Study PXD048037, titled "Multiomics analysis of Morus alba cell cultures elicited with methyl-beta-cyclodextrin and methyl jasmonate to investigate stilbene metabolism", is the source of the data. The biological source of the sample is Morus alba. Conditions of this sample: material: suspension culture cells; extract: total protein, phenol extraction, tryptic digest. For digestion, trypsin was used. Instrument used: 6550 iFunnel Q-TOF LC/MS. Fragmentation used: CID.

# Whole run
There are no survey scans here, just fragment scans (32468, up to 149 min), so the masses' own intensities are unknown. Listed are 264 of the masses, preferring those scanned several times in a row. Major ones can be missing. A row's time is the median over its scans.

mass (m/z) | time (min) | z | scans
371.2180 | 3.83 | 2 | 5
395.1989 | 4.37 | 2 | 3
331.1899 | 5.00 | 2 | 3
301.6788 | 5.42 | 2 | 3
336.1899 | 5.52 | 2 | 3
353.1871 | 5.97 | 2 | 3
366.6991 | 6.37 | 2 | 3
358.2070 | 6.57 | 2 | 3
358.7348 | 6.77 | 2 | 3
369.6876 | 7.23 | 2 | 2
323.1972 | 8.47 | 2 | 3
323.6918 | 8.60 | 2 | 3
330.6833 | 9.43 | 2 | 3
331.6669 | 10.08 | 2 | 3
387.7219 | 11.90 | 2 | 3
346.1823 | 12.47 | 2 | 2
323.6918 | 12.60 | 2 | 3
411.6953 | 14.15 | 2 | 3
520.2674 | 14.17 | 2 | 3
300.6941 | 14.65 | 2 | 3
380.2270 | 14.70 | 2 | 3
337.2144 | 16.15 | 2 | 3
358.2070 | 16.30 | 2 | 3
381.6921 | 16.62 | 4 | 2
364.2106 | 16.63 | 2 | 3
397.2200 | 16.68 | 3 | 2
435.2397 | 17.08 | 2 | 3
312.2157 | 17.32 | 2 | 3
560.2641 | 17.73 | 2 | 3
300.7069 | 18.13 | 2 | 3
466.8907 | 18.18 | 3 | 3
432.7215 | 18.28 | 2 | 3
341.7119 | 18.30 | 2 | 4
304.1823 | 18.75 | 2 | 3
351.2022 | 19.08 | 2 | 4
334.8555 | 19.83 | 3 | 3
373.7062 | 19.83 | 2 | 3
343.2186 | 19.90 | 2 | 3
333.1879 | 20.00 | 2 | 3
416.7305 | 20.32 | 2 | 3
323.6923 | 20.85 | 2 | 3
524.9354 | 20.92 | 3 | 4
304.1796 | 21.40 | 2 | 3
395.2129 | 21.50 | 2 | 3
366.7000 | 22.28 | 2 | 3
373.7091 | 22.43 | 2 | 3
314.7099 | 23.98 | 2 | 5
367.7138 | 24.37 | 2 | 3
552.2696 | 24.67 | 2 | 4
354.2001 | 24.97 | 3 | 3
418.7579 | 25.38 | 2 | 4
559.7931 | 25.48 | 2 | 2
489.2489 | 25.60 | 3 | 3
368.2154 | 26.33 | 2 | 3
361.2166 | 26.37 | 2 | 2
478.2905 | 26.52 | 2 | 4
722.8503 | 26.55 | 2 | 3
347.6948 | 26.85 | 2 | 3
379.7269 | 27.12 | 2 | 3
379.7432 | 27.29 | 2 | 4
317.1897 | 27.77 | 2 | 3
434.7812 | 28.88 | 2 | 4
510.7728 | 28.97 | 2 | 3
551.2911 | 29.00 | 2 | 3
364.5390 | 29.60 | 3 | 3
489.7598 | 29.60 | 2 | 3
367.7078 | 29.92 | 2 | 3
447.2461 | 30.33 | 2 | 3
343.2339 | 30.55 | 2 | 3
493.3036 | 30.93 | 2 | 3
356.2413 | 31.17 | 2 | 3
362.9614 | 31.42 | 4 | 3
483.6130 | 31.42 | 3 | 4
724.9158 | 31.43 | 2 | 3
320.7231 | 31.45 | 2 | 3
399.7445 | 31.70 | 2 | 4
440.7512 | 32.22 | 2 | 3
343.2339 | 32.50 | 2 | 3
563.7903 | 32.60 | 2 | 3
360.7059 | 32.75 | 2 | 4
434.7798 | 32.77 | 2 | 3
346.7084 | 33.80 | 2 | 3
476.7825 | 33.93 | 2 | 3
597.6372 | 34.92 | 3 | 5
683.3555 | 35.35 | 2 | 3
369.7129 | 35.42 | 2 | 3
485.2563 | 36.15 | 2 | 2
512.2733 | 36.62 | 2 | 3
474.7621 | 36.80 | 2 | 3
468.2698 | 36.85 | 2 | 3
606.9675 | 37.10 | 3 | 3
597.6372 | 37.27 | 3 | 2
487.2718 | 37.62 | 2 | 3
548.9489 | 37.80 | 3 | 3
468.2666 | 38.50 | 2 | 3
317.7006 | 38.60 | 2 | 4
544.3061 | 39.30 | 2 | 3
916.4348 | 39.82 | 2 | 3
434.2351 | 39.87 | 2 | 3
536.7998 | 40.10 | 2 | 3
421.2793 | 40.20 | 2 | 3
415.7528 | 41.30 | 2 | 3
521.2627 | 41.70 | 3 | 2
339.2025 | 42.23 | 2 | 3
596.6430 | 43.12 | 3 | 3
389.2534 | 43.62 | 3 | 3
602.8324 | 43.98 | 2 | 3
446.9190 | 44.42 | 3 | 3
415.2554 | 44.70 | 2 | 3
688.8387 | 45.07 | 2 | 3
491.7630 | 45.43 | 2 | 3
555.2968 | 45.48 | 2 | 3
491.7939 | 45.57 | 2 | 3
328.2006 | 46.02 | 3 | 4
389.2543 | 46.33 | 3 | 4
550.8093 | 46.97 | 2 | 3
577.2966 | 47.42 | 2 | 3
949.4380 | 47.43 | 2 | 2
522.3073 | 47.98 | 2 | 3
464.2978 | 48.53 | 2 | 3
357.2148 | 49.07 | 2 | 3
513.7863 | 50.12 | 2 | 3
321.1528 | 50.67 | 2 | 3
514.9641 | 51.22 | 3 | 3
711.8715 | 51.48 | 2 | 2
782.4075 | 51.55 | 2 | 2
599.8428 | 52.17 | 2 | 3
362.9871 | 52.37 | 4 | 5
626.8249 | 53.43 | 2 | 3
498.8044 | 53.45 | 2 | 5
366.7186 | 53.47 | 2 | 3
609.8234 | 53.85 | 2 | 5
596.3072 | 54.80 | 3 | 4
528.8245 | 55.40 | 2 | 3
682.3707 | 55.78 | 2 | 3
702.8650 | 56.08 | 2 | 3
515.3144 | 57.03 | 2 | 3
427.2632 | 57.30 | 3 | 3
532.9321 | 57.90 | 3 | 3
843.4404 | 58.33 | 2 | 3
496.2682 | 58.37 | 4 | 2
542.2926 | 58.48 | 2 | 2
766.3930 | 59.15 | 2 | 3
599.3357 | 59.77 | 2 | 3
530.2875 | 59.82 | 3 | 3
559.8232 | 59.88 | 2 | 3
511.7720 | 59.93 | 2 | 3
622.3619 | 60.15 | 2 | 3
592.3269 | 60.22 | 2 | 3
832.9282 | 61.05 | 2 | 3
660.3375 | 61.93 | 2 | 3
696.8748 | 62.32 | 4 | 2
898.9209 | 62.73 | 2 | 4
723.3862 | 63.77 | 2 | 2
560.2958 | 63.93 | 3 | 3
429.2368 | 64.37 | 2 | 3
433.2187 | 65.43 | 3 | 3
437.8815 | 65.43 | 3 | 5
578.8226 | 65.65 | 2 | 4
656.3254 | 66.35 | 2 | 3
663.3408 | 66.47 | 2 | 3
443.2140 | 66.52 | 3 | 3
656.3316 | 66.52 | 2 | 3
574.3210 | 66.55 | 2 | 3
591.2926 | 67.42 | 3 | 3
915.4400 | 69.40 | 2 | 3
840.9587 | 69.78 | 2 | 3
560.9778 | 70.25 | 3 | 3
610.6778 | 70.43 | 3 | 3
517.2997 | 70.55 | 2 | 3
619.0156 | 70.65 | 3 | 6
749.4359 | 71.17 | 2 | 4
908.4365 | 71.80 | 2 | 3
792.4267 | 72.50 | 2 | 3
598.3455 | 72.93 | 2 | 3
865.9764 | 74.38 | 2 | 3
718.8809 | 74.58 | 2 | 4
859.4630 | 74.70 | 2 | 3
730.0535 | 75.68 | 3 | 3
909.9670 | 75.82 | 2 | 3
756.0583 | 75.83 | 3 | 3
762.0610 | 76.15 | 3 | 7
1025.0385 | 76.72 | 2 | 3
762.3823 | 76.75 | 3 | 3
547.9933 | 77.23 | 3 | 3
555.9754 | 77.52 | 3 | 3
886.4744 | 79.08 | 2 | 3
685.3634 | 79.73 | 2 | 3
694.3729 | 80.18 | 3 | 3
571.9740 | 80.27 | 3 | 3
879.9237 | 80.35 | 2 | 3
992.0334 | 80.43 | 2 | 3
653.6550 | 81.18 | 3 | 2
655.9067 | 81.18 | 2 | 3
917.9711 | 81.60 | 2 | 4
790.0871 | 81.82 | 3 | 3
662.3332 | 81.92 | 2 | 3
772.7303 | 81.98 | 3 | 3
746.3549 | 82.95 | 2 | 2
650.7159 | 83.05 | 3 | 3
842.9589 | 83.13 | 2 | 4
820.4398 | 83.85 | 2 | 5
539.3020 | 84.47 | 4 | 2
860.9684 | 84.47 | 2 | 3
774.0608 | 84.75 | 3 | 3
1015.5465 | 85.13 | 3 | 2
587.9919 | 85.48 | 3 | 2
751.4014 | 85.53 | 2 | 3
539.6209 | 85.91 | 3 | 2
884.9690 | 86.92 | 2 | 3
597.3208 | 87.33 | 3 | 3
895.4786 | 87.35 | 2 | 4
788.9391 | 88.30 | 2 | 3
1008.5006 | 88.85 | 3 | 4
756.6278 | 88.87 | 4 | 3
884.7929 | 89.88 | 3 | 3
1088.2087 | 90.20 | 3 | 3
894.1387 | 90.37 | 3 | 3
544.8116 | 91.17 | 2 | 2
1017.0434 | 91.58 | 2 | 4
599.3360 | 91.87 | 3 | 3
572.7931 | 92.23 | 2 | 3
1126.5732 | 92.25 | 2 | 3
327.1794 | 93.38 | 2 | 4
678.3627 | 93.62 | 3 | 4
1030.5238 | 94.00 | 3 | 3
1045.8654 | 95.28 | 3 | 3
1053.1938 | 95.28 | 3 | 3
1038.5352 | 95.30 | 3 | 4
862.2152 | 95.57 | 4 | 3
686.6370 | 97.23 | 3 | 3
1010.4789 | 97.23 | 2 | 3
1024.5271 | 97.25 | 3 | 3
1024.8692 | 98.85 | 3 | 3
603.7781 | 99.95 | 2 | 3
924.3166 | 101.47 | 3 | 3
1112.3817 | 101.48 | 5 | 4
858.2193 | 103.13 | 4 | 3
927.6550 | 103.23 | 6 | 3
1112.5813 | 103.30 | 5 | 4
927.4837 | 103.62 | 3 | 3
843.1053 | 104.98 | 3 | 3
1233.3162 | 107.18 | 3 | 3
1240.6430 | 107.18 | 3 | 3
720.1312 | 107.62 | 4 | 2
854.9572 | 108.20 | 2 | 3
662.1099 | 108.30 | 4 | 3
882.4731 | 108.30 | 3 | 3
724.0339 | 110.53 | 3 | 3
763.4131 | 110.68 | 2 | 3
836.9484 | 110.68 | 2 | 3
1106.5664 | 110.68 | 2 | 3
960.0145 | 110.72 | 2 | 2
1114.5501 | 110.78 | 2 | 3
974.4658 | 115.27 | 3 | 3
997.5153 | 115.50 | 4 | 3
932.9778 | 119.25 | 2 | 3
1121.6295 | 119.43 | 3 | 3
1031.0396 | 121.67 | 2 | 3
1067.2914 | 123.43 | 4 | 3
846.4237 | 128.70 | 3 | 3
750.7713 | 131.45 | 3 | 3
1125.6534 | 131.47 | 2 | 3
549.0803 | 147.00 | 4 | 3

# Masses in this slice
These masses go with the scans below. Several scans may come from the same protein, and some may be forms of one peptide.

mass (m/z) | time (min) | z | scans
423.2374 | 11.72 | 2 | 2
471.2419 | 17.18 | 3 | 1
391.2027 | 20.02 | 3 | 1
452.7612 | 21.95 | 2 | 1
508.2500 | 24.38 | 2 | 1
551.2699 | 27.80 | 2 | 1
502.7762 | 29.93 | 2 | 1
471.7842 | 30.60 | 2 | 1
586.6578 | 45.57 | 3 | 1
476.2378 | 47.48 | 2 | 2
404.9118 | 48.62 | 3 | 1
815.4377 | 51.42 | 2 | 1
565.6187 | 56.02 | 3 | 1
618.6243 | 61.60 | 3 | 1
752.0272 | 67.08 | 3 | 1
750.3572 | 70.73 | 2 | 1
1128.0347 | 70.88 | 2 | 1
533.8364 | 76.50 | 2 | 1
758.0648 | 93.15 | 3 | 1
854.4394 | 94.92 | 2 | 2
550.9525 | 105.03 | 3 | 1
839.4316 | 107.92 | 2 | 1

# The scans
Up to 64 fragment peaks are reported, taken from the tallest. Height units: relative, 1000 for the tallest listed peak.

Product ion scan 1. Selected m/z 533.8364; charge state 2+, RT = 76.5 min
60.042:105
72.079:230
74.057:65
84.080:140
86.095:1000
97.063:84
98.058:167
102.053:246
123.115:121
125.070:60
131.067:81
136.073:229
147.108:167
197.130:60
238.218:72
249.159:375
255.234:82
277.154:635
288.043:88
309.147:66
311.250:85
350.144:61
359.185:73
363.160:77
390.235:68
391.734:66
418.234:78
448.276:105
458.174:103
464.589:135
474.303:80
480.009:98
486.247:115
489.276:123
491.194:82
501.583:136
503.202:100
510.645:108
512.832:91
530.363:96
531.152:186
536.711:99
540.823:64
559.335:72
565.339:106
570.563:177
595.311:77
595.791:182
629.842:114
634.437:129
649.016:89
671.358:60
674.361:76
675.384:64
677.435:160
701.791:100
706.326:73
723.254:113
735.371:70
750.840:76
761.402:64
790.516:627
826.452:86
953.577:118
Proposed sequence: IYIFK[Carbamyl]VLK (prob. 0.70) or IYIFKVLK[Carbamyl] (prob. 0.20)
The site of the modification is ambiguous.
Protein: Histone H2B (L484_010834, W9SC31, Morus notabilis)
Fragment matches, taking the likeliest candidate: {"86.095": "imm(L/I)", "277.154": "b2", "790.516": "y6", "249.159": "a2", "72.079": "imm(V)", "136.073": "imm(Y)", "677.435": "y5", "84.080": "imm(K-NH3)", "953.577": "y7", "530.363": "y4", "390.235": "b3"}

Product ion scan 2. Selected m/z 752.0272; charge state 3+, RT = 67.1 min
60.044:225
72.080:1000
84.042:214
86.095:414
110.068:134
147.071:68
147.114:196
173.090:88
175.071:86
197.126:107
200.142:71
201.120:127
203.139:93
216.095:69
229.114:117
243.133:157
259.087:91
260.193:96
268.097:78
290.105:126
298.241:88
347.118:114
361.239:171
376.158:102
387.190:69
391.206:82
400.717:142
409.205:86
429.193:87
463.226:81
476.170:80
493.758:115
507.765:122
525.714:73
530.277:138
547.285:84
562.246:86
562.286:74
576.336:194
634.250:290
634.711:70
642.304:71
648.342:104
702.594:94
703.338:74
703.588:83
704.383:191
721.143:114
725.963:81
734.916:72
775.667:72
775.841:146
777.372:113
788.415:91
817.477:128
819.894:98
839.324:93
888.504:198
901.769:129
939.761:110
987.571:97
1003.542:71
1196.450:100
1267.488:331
Proposed sequence: SSDGESFEVEEAVALQSQTIK (prob. 0.99)
Protein: a variant or close relative of SKP1-like protein (L484_016022, W9QZI9, Morus notabilis)
Fragment matches: {"72.080": "imm(V)", "86.095": "imm(L/I)", "1267.488": "b12", "60.044": "a1", "888.504": "y8", "147.114": "y1", "576.336": "y5", "704.383": "y6", "361.239": "y3", "817.477": "y7", "201.120": "internal EV-CO", "229.114": "internal EV", "347.118": "b4", "1196.450": "b11", "987.571": "y9", "260.193": "y2", "429.193": "internal VEEA", "175.071": "b2", "476.170": "b5", "216.095": "internal QS"}

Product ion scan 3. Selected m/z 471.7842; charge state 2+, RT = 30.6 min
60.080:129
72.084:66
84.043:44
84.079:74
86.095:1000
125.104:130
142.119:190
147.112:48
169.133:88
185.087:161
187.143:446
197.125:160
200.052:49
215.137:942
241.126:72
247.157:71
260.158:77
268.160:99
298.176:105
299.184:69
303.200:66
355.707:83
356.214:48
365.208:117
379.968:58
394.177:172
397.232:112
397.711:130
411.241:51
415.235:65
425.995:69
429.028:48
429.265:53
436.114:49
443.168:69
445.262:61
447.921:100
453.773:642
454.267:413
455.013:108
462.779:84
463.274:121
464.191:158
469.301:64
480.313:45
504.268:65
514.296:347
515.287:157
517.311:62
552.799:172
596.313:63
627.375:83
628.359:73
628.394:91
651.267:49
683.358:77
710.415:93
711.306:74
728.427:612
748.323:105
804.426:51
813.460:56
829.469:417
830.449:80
Proposed sequence: ITTLPNGVK (prob. 0.99)
Protein: Complex III subunit II (L484_026297, W9RH22, Morus notabilis)
Fragment matches: {"86.095": "imm(L/I)", "215.137": "b2", "728.427": "y7", "187.143": "a2", "829.469": "y8", "514.296": "y5", "197.125": "b2-H2O", "463.274": "parent-NH3²⁺", "298.176": "b3-H2O", "710.415": "y7-H2O", "462.779": "parent-H2O²⁺", "355.707": "y7-H2O²⁺", "627.375": "y6", "303.200": "y3", "415.235": "y8²⁺", "429.265": "b4", "147.112": "y1"}

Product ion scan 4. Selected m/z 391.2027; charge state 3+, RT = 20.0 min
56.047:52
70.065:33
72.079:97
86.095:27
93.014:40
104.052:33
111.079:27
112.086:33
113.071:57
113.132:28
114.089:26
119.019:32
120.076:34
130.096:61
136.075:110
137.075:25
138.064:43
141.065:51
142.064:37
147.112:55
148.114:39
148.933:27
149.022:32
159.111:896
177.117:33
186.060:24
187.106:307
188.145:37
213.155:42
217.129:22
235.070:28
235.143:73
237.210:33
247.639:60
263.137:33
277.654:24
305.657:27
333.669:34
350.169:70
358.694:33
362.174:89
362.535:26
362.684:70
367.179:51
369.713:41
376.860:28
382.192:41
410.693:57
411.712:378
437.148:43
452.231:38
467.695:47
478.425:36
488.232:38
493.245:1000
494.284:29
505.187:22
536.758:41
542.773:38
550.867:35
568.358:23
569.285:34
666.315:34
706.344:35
Proposed sequence: SVYVGGDYRR (prob. 0.95)
Protein: Complex III subunit II (L484_026297, W9RH22, Morus notabilis)
Fragment matches: {"493.245": "y8²⁺", "159.111": "a2", "411.712": "y7²⁺", "187.106": "b2", "136.075": "imm(Y)", "72.079": "imm(V)", "362.174": "y6²⁺", "235.143": "internal VY-CO", "350.169": "b3", "247.639": "y3²⁺", "542.773": "y9²⁺", "666.315": "y5", "333.669": "y5²⁺", "112.086": "imm(R-NH3)", "263.137": "internal VY", "494.284": "y3"}

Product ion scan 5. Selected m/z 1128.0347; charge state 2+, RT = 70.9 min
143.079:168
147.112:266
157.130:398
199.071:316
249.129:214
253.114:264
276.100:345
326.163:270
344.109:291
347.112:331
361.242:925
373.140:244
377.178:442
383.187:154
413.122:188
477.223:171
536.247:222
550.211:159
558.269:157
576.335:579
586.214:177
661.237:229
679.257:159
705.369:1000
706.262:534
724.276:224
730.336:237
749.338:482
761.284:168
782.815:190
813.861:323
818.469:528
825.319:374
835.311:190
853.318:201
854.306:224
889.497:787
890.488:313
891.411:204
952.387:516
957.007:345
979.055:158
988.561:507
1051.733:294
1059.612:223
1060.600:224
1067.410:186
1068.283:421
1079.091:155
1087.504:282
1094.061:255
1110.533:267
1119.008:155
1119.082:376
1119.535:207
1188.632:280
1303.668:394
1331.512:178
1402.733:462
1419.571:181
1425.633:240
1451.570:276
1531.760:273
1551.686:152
Proposed sequence: SSDGETFEVDEAVALESQTIK (prob. 0.99)
Protein: SKP1-like protein (L484_016022, W9QZI9, Morus notabilis)
Fragment matches: {"705.369": "y6", "361.242": "y3", "889.497": "y8", "576.335": "y5", "706.262": "b7-H2O", "818.469": "y7", "952.387": "b9", "988.561": "y9", "1402.733": "y13", "1303.668": "y12", "825.319": "a8", "347.112": "b4", "1188.632": "y11", "1531.760": "y14", "147.112": "y1", "724.276": "b7", "1059.612": "y10", "853.318": "b8", "835.311": "b8-H2O", "1067.410": "b10", "1419.571": "b14-H2O", "1119.008": "parent-H2O²⁺"}

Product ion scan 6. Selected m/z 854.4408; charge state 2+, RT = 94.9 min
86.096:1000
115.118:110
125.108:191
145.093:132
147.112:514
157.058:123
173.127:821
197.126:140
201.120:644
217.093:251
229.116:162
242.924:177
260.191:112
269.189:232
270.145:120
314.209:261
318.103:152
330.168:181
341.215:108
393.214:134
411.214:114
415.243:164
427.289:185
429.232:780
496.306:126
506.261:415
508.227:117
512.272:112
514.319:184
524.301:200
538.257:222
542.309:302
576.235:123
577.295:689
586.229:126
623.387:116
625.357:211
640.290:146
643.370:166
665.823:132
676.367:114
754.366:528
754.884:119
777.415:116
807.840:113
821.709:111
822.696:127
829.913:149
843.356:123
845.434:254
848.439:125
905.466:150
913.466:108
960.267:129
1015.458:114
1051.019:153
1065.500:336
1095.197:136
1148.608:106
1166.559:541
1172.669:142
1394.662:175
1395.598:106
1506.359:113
Proposed sequence: SLLDLTC[Carbamidomethyl]QTVADMIK (prob. 0.99)
Protein: SKP1-like protein (L484_016022, W9QZI9, Morus notabilis)
Fragment matches: {"86.096": "imm(L/I)", "173.127": "a2", "429.232": "b4", "577.295": "y5", "201.120": "b2", "1166.559": "y10", "754.366": "y13²⁺", "147.112": "y1", "506.261": "y4", "1065.500": "y9", "542.309": "b5", "314.209": "b3", "845.434": "parent-H2O²⁺", "625.357": "b6-H2O", "524.301": "b5-H2O", "514.319": "a5", "1394.662": "y12", "643.370": "b6", "229.116": "internal LD", "905.466": "y8", "777.415": "y7", "411.214": "b4-H2O", "1015.458": "b9-NH3", "676.367": "y6", "260.191": "y2"}

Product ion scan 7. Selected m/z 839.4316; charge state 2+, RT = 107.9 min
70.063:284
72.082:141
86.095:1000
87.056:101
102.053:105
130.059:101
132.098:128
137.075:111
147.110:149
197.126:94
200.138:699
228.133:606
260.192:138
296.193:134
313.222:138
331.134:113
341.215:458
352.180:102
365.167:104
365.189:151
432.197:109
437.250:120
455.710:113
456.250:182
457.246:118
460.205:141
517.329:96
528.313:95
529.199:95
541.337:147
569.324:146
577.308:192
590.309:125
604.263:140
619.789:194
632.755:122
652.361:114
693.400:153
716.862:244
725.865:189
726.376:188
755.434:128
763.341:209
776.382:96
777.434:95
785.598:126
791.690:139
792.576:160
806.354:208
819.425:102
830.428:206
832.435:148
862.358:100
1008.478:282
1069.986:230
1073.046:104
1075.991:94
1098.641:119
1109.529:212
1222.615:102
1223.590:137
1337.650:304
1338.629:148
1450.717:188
Proposed sequence: NLLDLTCQTVADMIK (prob. 0.99)
Protein: a variant or close relative of SKP1-like protein (L484_016022, W9QZI9, Morus notabilis)
Fragment matches: {"86.095": "imm(L/I)", "200.138": "a2", "228.133": "b2", "341.215": "b3", "1337.650": "y12", "1008.478": "y9", "716.862": "y13-H2O²⁺", "1109.529": "y10", "830.428": "parent-H2O²⁺", "577.308": "y5", "725.865": "y13²⁺", "1450.717": "y13", "456.250": "b4", "147.110": "y1", "569.324": "b5", "72.082": "imm(V)", "313.222": "a3", "260.192": "y2", "652.361": "b6-H2O", "1222.615": "y11", "87.056": "a1"}

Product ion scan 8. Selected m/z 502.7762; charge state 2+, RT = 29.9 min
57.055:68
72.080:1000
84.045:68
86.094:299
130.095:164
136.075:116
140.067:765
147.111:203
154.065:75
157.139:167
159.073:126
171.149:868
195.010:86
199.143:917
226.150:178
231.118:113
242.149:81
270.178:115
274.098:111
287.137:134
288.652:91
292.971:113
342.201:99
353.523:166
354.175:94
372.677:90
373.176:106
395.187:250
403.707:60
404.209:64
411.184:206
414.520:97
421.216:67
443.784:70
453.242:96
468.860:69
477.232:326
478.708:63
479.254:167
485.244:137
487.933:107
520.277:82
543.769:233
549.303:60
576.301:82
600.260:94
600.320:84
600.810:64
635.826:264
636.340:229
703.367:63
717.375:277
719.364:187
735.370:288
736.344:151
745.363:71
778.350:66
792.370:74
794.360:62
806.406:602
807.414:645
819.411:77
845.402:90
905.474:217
Proposed sequence: VVASQMEIK (prob. 0.98)
Protein: Thioredoxin-like protein CXXS1 (L484_021172, W9QQY6, Morus notabilis)
Fragment matches: {"72.080": "imm(V)", "199.143": "b2", "171.149": "a2", "806.406": "y7", "86.094": "imm(L/I)", "735.370": "y6", "395.187": "y7-NH3²⁺", "905.474": "y8", "147.111": "y1", "270.178": "b3", "453.242": "y8²⁺", "520.277": "y4", "745.363": "b7", "84.045": "imm(E-H2O)", "403.707": "y7²⁺"}

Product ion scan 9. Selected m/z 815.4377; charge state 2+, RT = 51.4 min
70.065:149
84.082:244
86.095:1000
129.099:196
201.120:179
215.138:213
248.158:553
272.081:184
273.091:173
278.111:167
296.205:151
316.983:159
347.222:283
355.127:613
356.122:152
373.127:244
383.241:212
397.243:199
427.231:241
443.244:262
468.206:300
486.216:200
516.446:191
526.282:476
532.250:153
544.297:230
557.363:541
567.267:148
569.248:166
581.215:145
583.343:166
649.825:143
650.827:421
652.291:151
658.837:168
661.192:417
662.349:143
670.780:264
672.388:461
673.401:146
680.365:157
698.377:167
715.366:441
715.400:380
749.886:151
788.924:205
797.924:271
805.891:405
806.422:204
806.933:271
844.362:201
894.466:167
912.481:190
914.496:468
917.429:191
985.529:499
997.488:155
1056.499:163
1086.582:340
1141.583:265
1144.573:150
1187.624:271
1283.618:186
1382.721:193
Proposed sequence: LSIETTANQDPLVTK (prob. 0.99)
Protein: Superoxide dismutase (L484_010676, W9RZP5, Morus notabilis)
Fragment matches: {"86.095": "imm(L/I)", "248.158": "y2", "557.363": "y5", "985.529": "y9", "526.282": "b5-H2O", "914.496": "y8", "672.388": "y6", "715.366": "y13²⁺", "1086.582": "y10", "1187.624": "y11", "806.933": "parent-NH3²⁺", "443.244": "b4", "84.082": "imm(K-NH3)", "544.297": "b5", "806.422": "parent-H2O²⁺", "1382.721": "b13", "201.120": "b2", "658.837": "y12²⁺", "698.377": "b7-H2O", "1056.499": "b10-NH3", "749.886": "y14-H2O²⁺", "70.065": "imm(P)", "649.825": "y12-H2O²⁺"}

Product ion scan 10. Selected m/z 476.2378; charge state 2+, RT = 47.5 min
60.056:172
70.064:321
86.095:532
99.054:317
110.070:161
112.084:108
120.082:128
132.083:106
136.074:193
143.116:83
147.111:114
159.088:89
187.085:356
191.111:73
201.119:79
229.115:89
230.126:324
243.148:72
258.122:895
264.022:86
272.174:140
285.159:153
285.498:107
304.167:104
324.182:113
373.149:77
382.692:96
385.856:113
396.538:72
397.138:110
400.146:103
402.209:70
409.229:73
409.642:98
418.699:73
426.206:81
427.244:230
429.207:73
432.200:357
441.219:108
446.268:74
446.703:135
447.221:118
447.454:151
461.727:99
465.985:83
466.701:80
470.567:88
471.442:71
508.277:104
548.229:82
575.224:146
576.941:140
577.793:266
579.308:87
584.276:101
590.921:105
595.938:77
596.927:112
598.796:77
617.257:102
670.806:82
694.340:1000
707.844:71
Proposed sequence: AWDADFVK (prob. 0.85) or something else (prob. 0.15)
Protein: SKP1-like protein (L484_016022, W9QZI9, Morus notabilis)
Fragment matches: {"694.340": "y6", "258.122": "b2", "432.200": "y7-NH3²⁺", "230.126": "a2", "120.082": "imm(F)", "147.111": "y1", "508.277": "y4", "579.308": "y5", "373.149": "b3"}

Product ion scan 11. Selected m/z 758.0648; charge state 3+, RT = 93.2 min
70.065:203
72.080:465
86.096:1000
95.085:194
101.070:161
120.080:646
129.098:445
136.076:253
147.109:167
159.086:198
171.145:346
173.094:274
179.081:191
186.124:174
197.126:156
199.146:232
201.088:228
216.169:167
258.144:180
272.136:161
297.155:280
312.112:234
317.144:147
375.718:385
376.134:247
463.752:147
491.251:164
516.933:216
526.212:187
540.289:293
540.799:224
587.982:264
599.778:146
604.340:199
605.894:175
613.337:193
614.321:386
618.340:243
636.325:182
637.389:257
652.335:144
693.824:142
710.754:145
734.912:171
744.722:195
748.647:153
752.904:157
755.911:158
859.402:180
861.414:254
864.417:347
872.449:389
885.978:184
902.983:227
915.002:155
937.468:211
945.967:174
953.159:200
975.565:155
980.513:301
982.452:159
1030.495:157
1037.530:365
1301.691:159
Proposed sequence: no peptide assigned

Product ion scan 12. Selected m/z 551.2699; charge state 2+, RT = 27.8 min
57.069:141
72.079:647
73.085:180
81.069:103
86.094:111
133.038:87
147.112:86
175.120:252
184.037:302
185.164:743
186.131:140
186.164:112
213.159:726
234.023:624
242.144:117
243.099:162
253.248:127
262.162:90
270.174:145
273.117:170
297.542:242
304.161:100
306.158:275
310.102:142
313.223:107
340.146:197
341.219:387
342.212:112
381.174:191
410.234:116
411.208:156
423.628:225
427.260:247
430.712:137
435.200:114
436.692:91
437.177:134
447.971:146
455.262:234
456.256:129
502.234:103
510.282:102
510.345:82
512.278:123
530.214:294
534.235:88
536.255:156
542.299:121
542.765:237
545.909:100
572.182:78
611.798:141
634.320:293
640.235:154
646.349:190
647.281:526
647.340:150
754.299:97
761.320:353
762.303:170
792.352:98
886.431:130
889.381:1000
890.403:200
Proposed sequence: LVGANPDEMR (prob. 0.99)
Protein: Thioredoxin-like protein CXXS1 (L484_021172, W9QQY6, Morus notabilis)
Fragment matches: {"889.381": "y8", "185.164": "a2", "213.159": "b2", "72.079": "imm(V)", "647.281": "y5", "341.219": "b4", "761.320": "y6", "306.158": "y2", "175.120": "y1", "542.765": "parent-NH3²⁺", "455.262": "b5", "435.200": "y3", "86.094": "imm(L/I)", "313.223": "a4"}

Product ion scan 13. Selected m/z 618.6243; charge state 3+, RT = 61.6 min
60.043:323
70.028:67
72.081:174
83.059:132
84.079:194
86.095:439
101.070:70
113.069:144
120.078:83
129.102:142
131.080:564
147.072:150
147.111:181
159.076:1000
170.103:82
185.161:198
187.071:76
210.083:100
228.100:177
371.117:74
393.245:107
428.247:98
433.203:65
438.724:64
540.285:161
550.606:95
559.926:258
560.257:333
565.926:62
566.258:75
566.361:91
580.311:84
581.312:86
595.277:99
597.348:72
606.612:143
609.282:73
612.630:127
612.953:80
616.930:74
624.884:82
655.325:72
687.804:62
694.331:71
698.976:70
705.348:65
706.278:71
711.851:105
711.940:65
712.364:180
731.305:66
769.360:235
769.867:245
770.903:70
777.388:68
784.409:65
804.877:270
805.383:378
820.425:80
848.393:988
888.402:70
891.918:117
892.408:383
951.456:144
Proposed sequence: ASSADDDLKAWDADFVK (prob. 0.99)
Protein: SKP1-like protein (L484_016022, W9QZI9, Morus notabilis)
Fragment matches: {"159.076": "b2", "848.393": "y15²⁺", "131.080": "a2", "86.095": "imm(L/I)", "805.383": "y14²⁺ isotope", "60.043": "imm(S)", "804.877": "y14²⁺", "769.867": "y13²⁺ isotope", "769.360": "y13²⁺", "84.079": "imm(K-NH3)", "147.111": "y1", "228.100": "b3-H2O", "72.081": "imm(V)", "540.285": "y9²⁺", "951.456": "y8", "129.102": "y1-H2O", "612.630": "parent-H2O³⁺", "891.918": "y16²⁺", "393.245": "y3", "711.851": "y12²⁺", "428.247": "internal DLKA", "120.078": "imm(F)", "612.953": "parent-NH3³⁺", "187.071": "internal AD", "694.331": "y6", "731.305": "b14²⁺"}

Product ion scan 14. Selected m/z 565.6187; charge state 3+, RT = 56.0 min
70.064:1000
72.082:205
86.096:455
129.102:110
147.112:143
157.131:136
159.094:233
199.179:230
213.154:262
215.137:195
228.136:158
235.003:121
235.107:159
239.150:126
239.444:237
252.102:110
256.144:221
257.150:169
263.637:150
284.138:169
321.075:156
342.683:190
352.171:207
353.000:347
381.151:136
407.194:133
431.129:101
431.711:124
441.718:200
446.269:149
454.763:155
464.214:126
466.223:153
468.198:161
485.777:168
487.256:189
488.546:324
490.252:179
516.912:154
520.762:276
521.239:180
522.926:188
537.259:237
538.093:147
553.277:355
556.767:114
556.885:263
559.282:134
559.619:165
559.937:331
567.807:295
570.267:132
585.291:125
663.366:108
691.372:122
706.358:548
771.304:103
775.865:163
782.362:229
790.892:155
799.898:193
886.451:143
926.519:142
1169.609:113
Proposed sequence: PWFRPENLEHNQK (prob. 0.95)
Protein: NADP-dependent oxidoreductase domain-containing protein (L484_022319, W9QJ44, Morus notabilis)
Fragment matches: {"70.064": "imm(P)", "706.358": "y11²⁺", "86.096": "imm(L/I)", "559.937": "parent-NH3³⁺", "520.762": "b8²⁺", "159.094": "imm(W)", "256.144": "a2", "441.718": "y7²⁺", "342.683": "b5²⁺", "490.252": "internal WFR", "284.138": "b2", "559.619": "parent-H2O³⁺", "790.892": "y12-NH3²⁺", "263.637": "y4²⁺", "147.112": "y1", "381.151": "internal EHN", "585.291": "b9²⁺", "129.102": "y1-H2O"}

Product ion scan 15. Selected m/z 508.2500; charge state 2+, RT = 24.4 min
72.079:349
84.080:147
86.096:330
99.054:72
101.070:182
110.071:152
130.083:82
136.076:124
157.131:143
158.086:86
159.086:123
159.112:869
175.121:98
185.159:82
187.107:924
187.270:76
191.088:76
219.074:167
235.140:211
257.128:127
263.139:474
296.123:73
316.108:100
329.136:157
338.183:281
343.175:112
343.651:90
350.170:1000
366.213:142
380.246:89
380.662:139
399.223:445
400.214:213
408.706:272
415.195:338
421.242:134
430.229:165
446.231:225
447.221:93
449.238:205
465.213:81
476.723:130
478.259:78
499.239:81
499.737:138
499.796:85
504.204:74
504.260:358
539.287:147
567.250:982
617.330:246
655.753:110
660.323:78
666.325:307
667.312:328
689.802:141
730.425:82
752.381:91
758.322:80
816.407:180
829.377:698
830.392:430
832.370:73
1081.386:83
Relative to scan 4, this peptide measures about 156.10 Da lighter. Recurring here: that scan's b2 and b3. Shifted by that mass, divided by the ion's charge: that scan's y3 to 338.183 (y2 here), y8²⁺ to 415.195 (y7²⁺ here).
Proposed sequence: SVYVGGDYR (prob. 0.90)
Protein: Complex III subunit II (L484_026297, W9RH22, Morus notabilis)
Fragment matches: {"350.170": "b3", "567.250": "y5", "187.107": "b2", "159.112": "a2", "829.377": "y7", "263.139": "internal VY", "72.079": "imm(V)", "415.195": "y7²⁺", "666.325": "y6", "338.183": "y2", "449.238": "b4", "499.737": "parent-NH3²⁺", "421.242": "a4", "136.076": "imm(Y)", "175.121": "y1", "499.239": "parent-H2O²⁺"}

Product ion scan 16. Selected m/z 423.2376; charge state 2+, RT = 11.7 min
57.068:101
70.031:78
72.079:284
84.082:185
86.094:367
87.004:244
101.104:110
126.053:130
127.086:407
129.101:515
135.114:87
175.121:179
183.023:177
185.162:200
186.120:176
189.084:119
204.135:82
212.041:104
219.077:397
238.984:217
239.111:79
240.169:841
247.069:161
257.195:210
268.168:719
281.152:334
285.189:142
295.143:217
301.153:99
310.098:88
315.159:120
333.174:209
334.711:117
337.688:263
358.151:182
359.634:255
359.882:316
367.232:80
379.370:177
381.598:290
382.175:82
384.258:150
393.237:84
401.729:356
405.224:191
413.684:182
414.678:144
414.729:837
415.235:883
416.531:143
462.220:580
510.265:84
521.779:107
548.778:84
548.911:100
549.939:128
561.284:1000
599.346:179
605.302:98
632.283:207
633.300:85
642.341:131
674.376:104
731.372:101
Proposed sequence: K[Carbamyl]LVEEGK (prob. 0.90)
Protein: NADP-dependent oxidoreductase domain-containing protein (L484_022319, W9QJ44, Morus notabilis)
Fragment matches: {"561.284": "y5", "415.235": "parent-NH3²⁺ isotope", "414.729": "parent-NH3²⁺", "268.168": "b2-NH3", "462.220": "y4", "129.101": "y1-H2O", "86.094": "imm(L/I)", "281.152": "y5²⁺", "72.079": "imm(V)", "337.688": "y6²⁺", "257.195": "a2", "333.174": "y3", "186.120": "y2-H2O", "384.258": "b3", "285.189": "b2", "642.341": "b5", "315.159": "y3-H2O", "674.376": "y6", "204.135": "y2", "367.232": "b3-NH3"}

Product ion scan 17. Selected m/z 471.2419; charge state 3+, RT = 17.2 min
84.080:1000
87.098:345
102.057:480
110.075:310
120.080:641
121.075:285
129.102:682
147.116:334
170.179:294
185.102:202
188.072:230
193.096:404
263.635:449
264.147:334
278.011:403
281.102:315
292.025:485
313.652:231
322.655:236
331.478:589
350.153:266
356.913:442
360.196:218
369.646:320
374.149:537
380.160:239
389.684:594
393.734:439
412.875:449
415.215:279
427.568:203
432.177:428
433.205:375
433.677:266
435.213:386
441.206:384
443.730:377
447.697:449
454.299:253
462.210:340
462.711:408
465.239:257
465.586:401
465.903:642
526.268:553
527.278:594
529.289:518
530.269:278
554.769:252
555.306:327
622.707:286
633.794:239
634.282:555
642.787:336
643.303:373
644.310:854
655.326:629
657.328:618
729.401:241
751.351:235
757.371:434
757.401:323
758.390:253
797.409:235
Compared with scan 14, the neutral mass is about 283.13 Da lighter. Shared peaks include scan 14's y1 and y4²⁺. Moved by the same mass, divided by the ion's charge: that scan's b9²⁺ to 443.730 (b7²⁺ here).
Proposed sequence: FRPENLEHNQK (prob. 0.95)
Protein: NADP-dependent oxidoreductase domain-containing protein (L484_022319, W9QJ44, Morus notabilis)
Fragment matches: {"84.080": "imm(K-NH3)", "644.310": "b5", "129.102": "y1-H2O", "120.080": "imm(F)", "655.326": "y5", "526.268": "y4", "263.635": "y4²⁺", "435.213": "b7-NH3²⁺", "443.730": "b7²⁺", "433.205": "y7-NH3²⁺", "147.116": "y1", "757.401": "b6", "530.269": "b4", "465.239": "parent-H2O³⁺", "554.769": "y9²⁺", "729.401": "a6", "322.655": "b5²⁺", "313.652": "b5-H2O²⁺"}

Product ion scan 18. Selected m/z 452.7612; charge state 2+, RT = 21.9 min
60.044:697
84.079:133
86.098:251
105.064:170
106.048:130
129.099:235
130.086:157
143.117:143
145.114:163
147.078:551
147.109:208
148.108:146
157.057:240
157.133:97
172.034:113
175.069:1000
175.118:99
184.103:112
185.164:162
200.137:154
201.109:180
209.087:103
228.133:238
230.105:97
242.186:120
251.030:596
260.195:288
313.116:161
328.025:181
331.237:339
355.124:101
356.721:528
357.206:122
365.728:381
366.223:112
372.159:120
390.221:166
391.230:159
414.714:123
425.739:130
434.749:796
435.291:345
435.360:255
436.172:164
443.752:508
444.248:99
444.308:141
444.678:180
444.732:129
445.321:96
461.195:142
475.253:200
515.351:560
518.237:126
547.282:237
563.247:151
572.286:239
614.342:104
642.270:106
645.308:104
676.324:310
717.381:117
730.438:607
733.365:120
Proposed sequence: SSSQAIALK (prob. 0.95)
Protein: adenylate kinase (L484_001079, W9SPM1, Morus notabilis)
Fragment matches: {"175.069": "b2", "60.044": "a1", "730.438": "y7", "515.351": "y5", "147.078": "a2", "356.721": "y7-H2O²⁺", "443.752": "parent-H2O²⁺", "365.728": "y7²⁺", "260.195": "y2", "86.098": "imm(L/I)", "157.057": "b2-H2O", "130.086": "y1-NH3", "461.195": "b5", "444.308": "y4", "84.079": "imm(K-NH3)", "357.206": "y7-NH3²⁺", "242.186": "y2-H2O", "645.308": "b7"}

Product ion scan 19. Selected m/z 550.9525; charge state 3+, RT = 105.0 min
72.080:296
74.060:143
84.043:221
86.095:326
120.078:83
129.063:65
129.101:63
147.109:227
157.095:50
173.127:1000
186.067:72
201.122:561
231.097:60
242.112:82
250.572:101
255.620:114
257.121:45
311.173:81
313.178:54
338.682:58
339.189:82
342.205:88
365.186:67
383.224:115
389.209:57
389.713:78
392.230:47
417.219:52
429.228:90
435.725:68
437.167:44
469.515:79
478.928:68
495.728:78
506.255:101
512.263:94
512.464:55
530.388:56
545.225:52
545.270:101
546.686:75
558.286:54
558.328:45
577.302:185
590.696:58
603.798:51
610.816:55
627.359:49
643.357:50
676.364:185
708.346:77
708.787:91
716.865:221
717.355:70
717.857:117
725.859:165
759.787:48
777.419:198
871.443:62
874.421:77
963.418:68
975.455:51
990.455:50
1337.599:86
Relative to scan 6, the neutral mass is about 57.03 Da lighter. The peaks in common include that scan's b2, b4, b6, y1, y4, y5, y6 and y7. Shifted by that mass, divided by the ion's charge: that scan's y13²⁺ to 725.859.
Proposed sequence: SLLDLTCQTVADMIK (prob. 0.99)
Protein: SKP1-like protein (L484_016022, W9QZI9, Morus notabilis)
Fragment matches: {"173.127": "a2", "201.122": "b2", "86.095": "imm(L/I)", "72.080": "imm(V)", "147.109": "y1", "716.865": "y13-H2O²⁺", "84.043": "imm(Q-NH3)", "777.419": "y7", "577.302": "y5", "676.364": "y6", "725.859": "y13²⁺", "74.060": "y1²⁺", "717.857": "y13-NH3²⁺ isotope", "506.255": "y4", "545.270": "parent-NH3³⁺", "429.228": "b4", "495.728": "y9-H2O²⁺", "874.421": "b8", "717.355": "y13-NH3²⁺", "129.101": "y1-H2O", "338.682": "y6²⁺", "389.209": "y7²⁺", "975.455": "b9", "643.357": "b6", "990.455": "y9-H2O"}

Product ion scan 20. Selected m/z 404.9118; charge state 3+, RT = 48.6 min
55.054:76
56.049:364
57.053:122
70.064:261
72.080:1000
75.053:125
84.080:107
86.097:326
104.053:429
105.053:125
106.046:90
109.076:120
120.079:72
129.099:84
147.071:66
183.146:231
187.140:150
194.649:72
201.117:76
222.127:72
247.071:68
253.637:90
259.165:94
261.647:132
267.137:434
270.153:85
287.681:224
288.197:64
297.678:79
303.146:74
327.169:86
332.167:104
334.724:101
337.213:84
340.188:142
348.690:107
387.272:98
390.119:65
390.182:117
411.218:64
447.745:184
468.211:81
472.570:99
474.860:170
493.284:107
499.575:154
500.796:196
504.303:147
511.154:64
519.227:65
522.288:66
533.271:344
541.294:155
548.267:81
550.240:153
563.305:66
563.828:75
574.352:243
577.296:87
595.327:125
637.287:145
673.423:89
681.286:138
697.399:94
Proposed sequence: not identified

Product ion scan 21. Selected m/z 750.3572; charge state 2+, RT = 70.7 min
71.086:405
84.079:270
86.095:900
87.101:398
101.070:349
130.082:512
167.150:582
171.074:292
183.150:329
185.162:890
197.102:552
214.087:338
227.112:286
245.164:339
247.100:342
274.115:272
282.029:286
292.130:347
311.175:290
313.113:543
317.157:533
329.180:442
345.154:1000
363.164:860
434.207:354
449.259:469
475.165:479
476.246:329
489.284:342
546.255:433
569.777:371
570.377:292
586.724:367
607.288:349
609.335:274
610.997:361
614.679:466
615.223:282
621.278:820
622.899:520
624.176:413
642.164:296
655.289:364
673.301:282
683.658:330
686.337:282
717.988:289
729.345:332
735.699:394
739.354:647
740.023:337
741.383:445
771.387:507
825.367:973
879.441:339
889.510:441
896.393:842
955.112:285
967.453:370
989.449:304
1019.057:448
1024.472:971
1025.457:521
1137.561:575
Proposed sequence: GFSAIGAAGFC[Carbamidomethyl]WGAK (prob. 0.99)
Protein: Dienelactone hydrolase domain-containing protein (L484_010045, W9SA73, Morus notabilis)
Fragment matches: {"345.154": "b4-H2O", "825.367": "y7", "1024.472": "y10", "86.095": "imm(L/I)", "363.164": "b4", "896.393": "y8", "621.278": "y5", "1137.561": "y11", "329.180": "internal SAIG", "967.453": "y9", "292.130": "b3", "879.441": "b10", "476.246": "b5", "274.115": "b3-H2O"}

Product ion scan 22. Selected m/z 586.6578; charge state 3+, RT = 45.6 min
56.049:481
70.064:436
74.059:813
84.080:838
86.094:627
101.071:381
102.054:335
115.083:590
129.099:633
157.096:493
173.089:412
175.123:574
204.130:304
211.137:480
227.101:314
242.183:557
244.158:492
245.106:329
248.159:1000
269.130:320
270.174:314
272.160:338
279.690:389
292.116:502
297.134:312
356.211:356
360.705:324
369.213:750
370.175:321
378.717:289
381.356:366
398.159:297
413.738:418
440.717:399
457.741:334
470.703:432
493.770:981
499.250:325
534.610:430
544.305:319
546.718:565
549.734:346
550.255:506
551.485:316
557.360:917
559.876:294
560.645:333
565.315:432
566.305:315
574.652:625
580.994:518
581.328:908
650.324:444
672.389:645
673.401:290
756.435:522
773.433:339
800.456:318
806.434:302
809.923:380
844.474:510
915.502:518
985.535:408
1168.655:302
Compared with scan 9, the neutral mass is about 128.09 Da heavier. The peaks in common include that scan's y2, y5 and y9. Moved by the same mass: that scan's b5 to 672.389 (b6 here).
Proposed sequence: KLSIETTANQDPLVTK (prob. 0.99)
Protein: Superoxide dismutase (L484_010676, W9RZP5, Morus notabilis)
Fragment matches: {"248.159": "y2", "557.360": "y5", "581.328": "parent-NH3³⁺ isotope", "84.080": "imm(K-NH3)", "74.059": "y1²⁺", "672.389": "b6", "86.094": "imm(L/I)", "242.183": "b2", "580.994": "parent-NH3³⁺", "844.474": "b8", "650.324": "y12-NH3²⁺", "70.064": "imm(P)", "413.738": "b8-H2O²⁺", "985.535": "y9", "101.071": "imm(Q)", "773.433": "b7", "102.054": "imm(E)", "457.741": "y8²⁺", "800.456": "y7", "270.174": "y5-H2O²⁺", "806.434": "b15²⁺", "378.717": "b7-NH3²⁺"}

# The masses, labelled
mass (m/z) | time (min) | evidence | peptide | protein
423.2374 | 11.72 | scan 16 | K[Carbamyl]LVEEGK | NADP-dependent oxidoreductase domain-containing protein (W9QJ44)
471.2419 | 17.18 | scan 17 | FRPENLEHNQK | NADP-dependent oxidoreductase domain-containing protein (W9QJ44)
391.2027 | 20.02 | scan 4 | SVYVGGDYRR | Complex III subunit II (W9RH22)
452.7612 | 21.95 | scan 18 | SSSQAIALK | adenylate kinase (W9SPM1)
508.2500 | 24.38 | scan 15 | SVYVGGDYR | Complex III subunit II (W9RH22)
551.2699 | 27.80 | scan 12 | LVGANPDEMR | Thioredoxin-like protein CXXS1 (W9QQY6)
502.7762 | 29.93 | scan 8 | VVASQMEIK | Thioredoxin-like protein CXXS1 (W9QQY6)
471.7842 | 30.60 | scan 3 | ITTLPNGVK | Complex III subunit II (W9RH22)
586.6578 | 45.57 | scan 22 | KLSIETTANQDPLVTK | Superoxide dismutase (W9RZP5)
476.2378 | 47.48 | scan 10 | AWDADFVK | SKP1-like protein (W9QZI9)
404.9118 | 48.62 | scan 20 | unknown | -
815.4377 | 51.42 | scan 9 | LSIETTANQDPLVTK | Superoxide dismutase (W9RZP5)
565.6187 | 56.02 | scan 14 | PWFRPENLEHNQK | NADP-dependent oxidoreductase domain-containing protein (W9QJ44)
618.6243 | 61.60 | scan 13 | ASSADDDLKAWDADFVK | SKP1-like protein (W9QZI9)
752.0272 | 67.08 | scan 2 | SSDGESFEVEEAVALQSQTIK | a variant or close relative of SKP1-like protein (W9QZI9)
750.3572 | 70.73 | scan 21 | GFSAIGAAGFC[Carbamidomethyl]WGAK | Dienelactone hydrolase domain-containing protein (W9SA73)
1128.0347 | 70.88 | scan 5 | SSDGETFEVDEAVALESQTIK | SKP1-like protein (W9QZI9)
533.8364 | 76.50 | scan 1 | IYIFK[Carbamyl]VLK (site uncertain) | Histone H2B (W9SC31)
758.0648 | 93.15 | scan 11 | unknown | -
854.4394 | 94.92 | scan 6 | SLLDLTC[Carbamidomethyl]QTVADMIK | SKP1-like protein (W9QZI9)
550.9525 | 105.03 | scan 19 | SLLDLTCQTVADMIK | SKP1-like protein (W9QZI9)
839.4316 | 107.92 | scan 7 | NLLDLTCQTVADMIK | a variant or close relative of SKP1-like protein (W9QZI9)

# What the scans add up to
- Scans 2, 5, 6, 7, 10, 13 and 19: 6 peptides of SKP1-like protein (L484_016022, W9QZI9, Morus notabilis) or of its close relatives.
- Scans 3, 4 and 15: 3 peptides of Complex III subunit II (L484_026297, W9RH22, Morus notabilis). These scans cover residues 78-86 and 290-299 of its 505 residues.
- Scans 8 and 12: 2 peptides of Thioredoxin-like protein CXXS1 (L484_021172, W9QQY6, Morus notabilis). These scans cover residues 77-85 and 102-111 of its 127 residues.
- Scans 9 and 22: 2 peptides of Superoxide dismutase (L484_010676, W9RZP5, Morus notabilis). These scans cover residues 167-182 of its 238 residues.
- Scans 14, 16 and 17: 3 peptides of NADP-dependent oxidoreductase domain-containing protein (L484_022319, W9QJ44, Morus notabilis). These scans cover residues 148-154 and 237-249 of its 344 residues.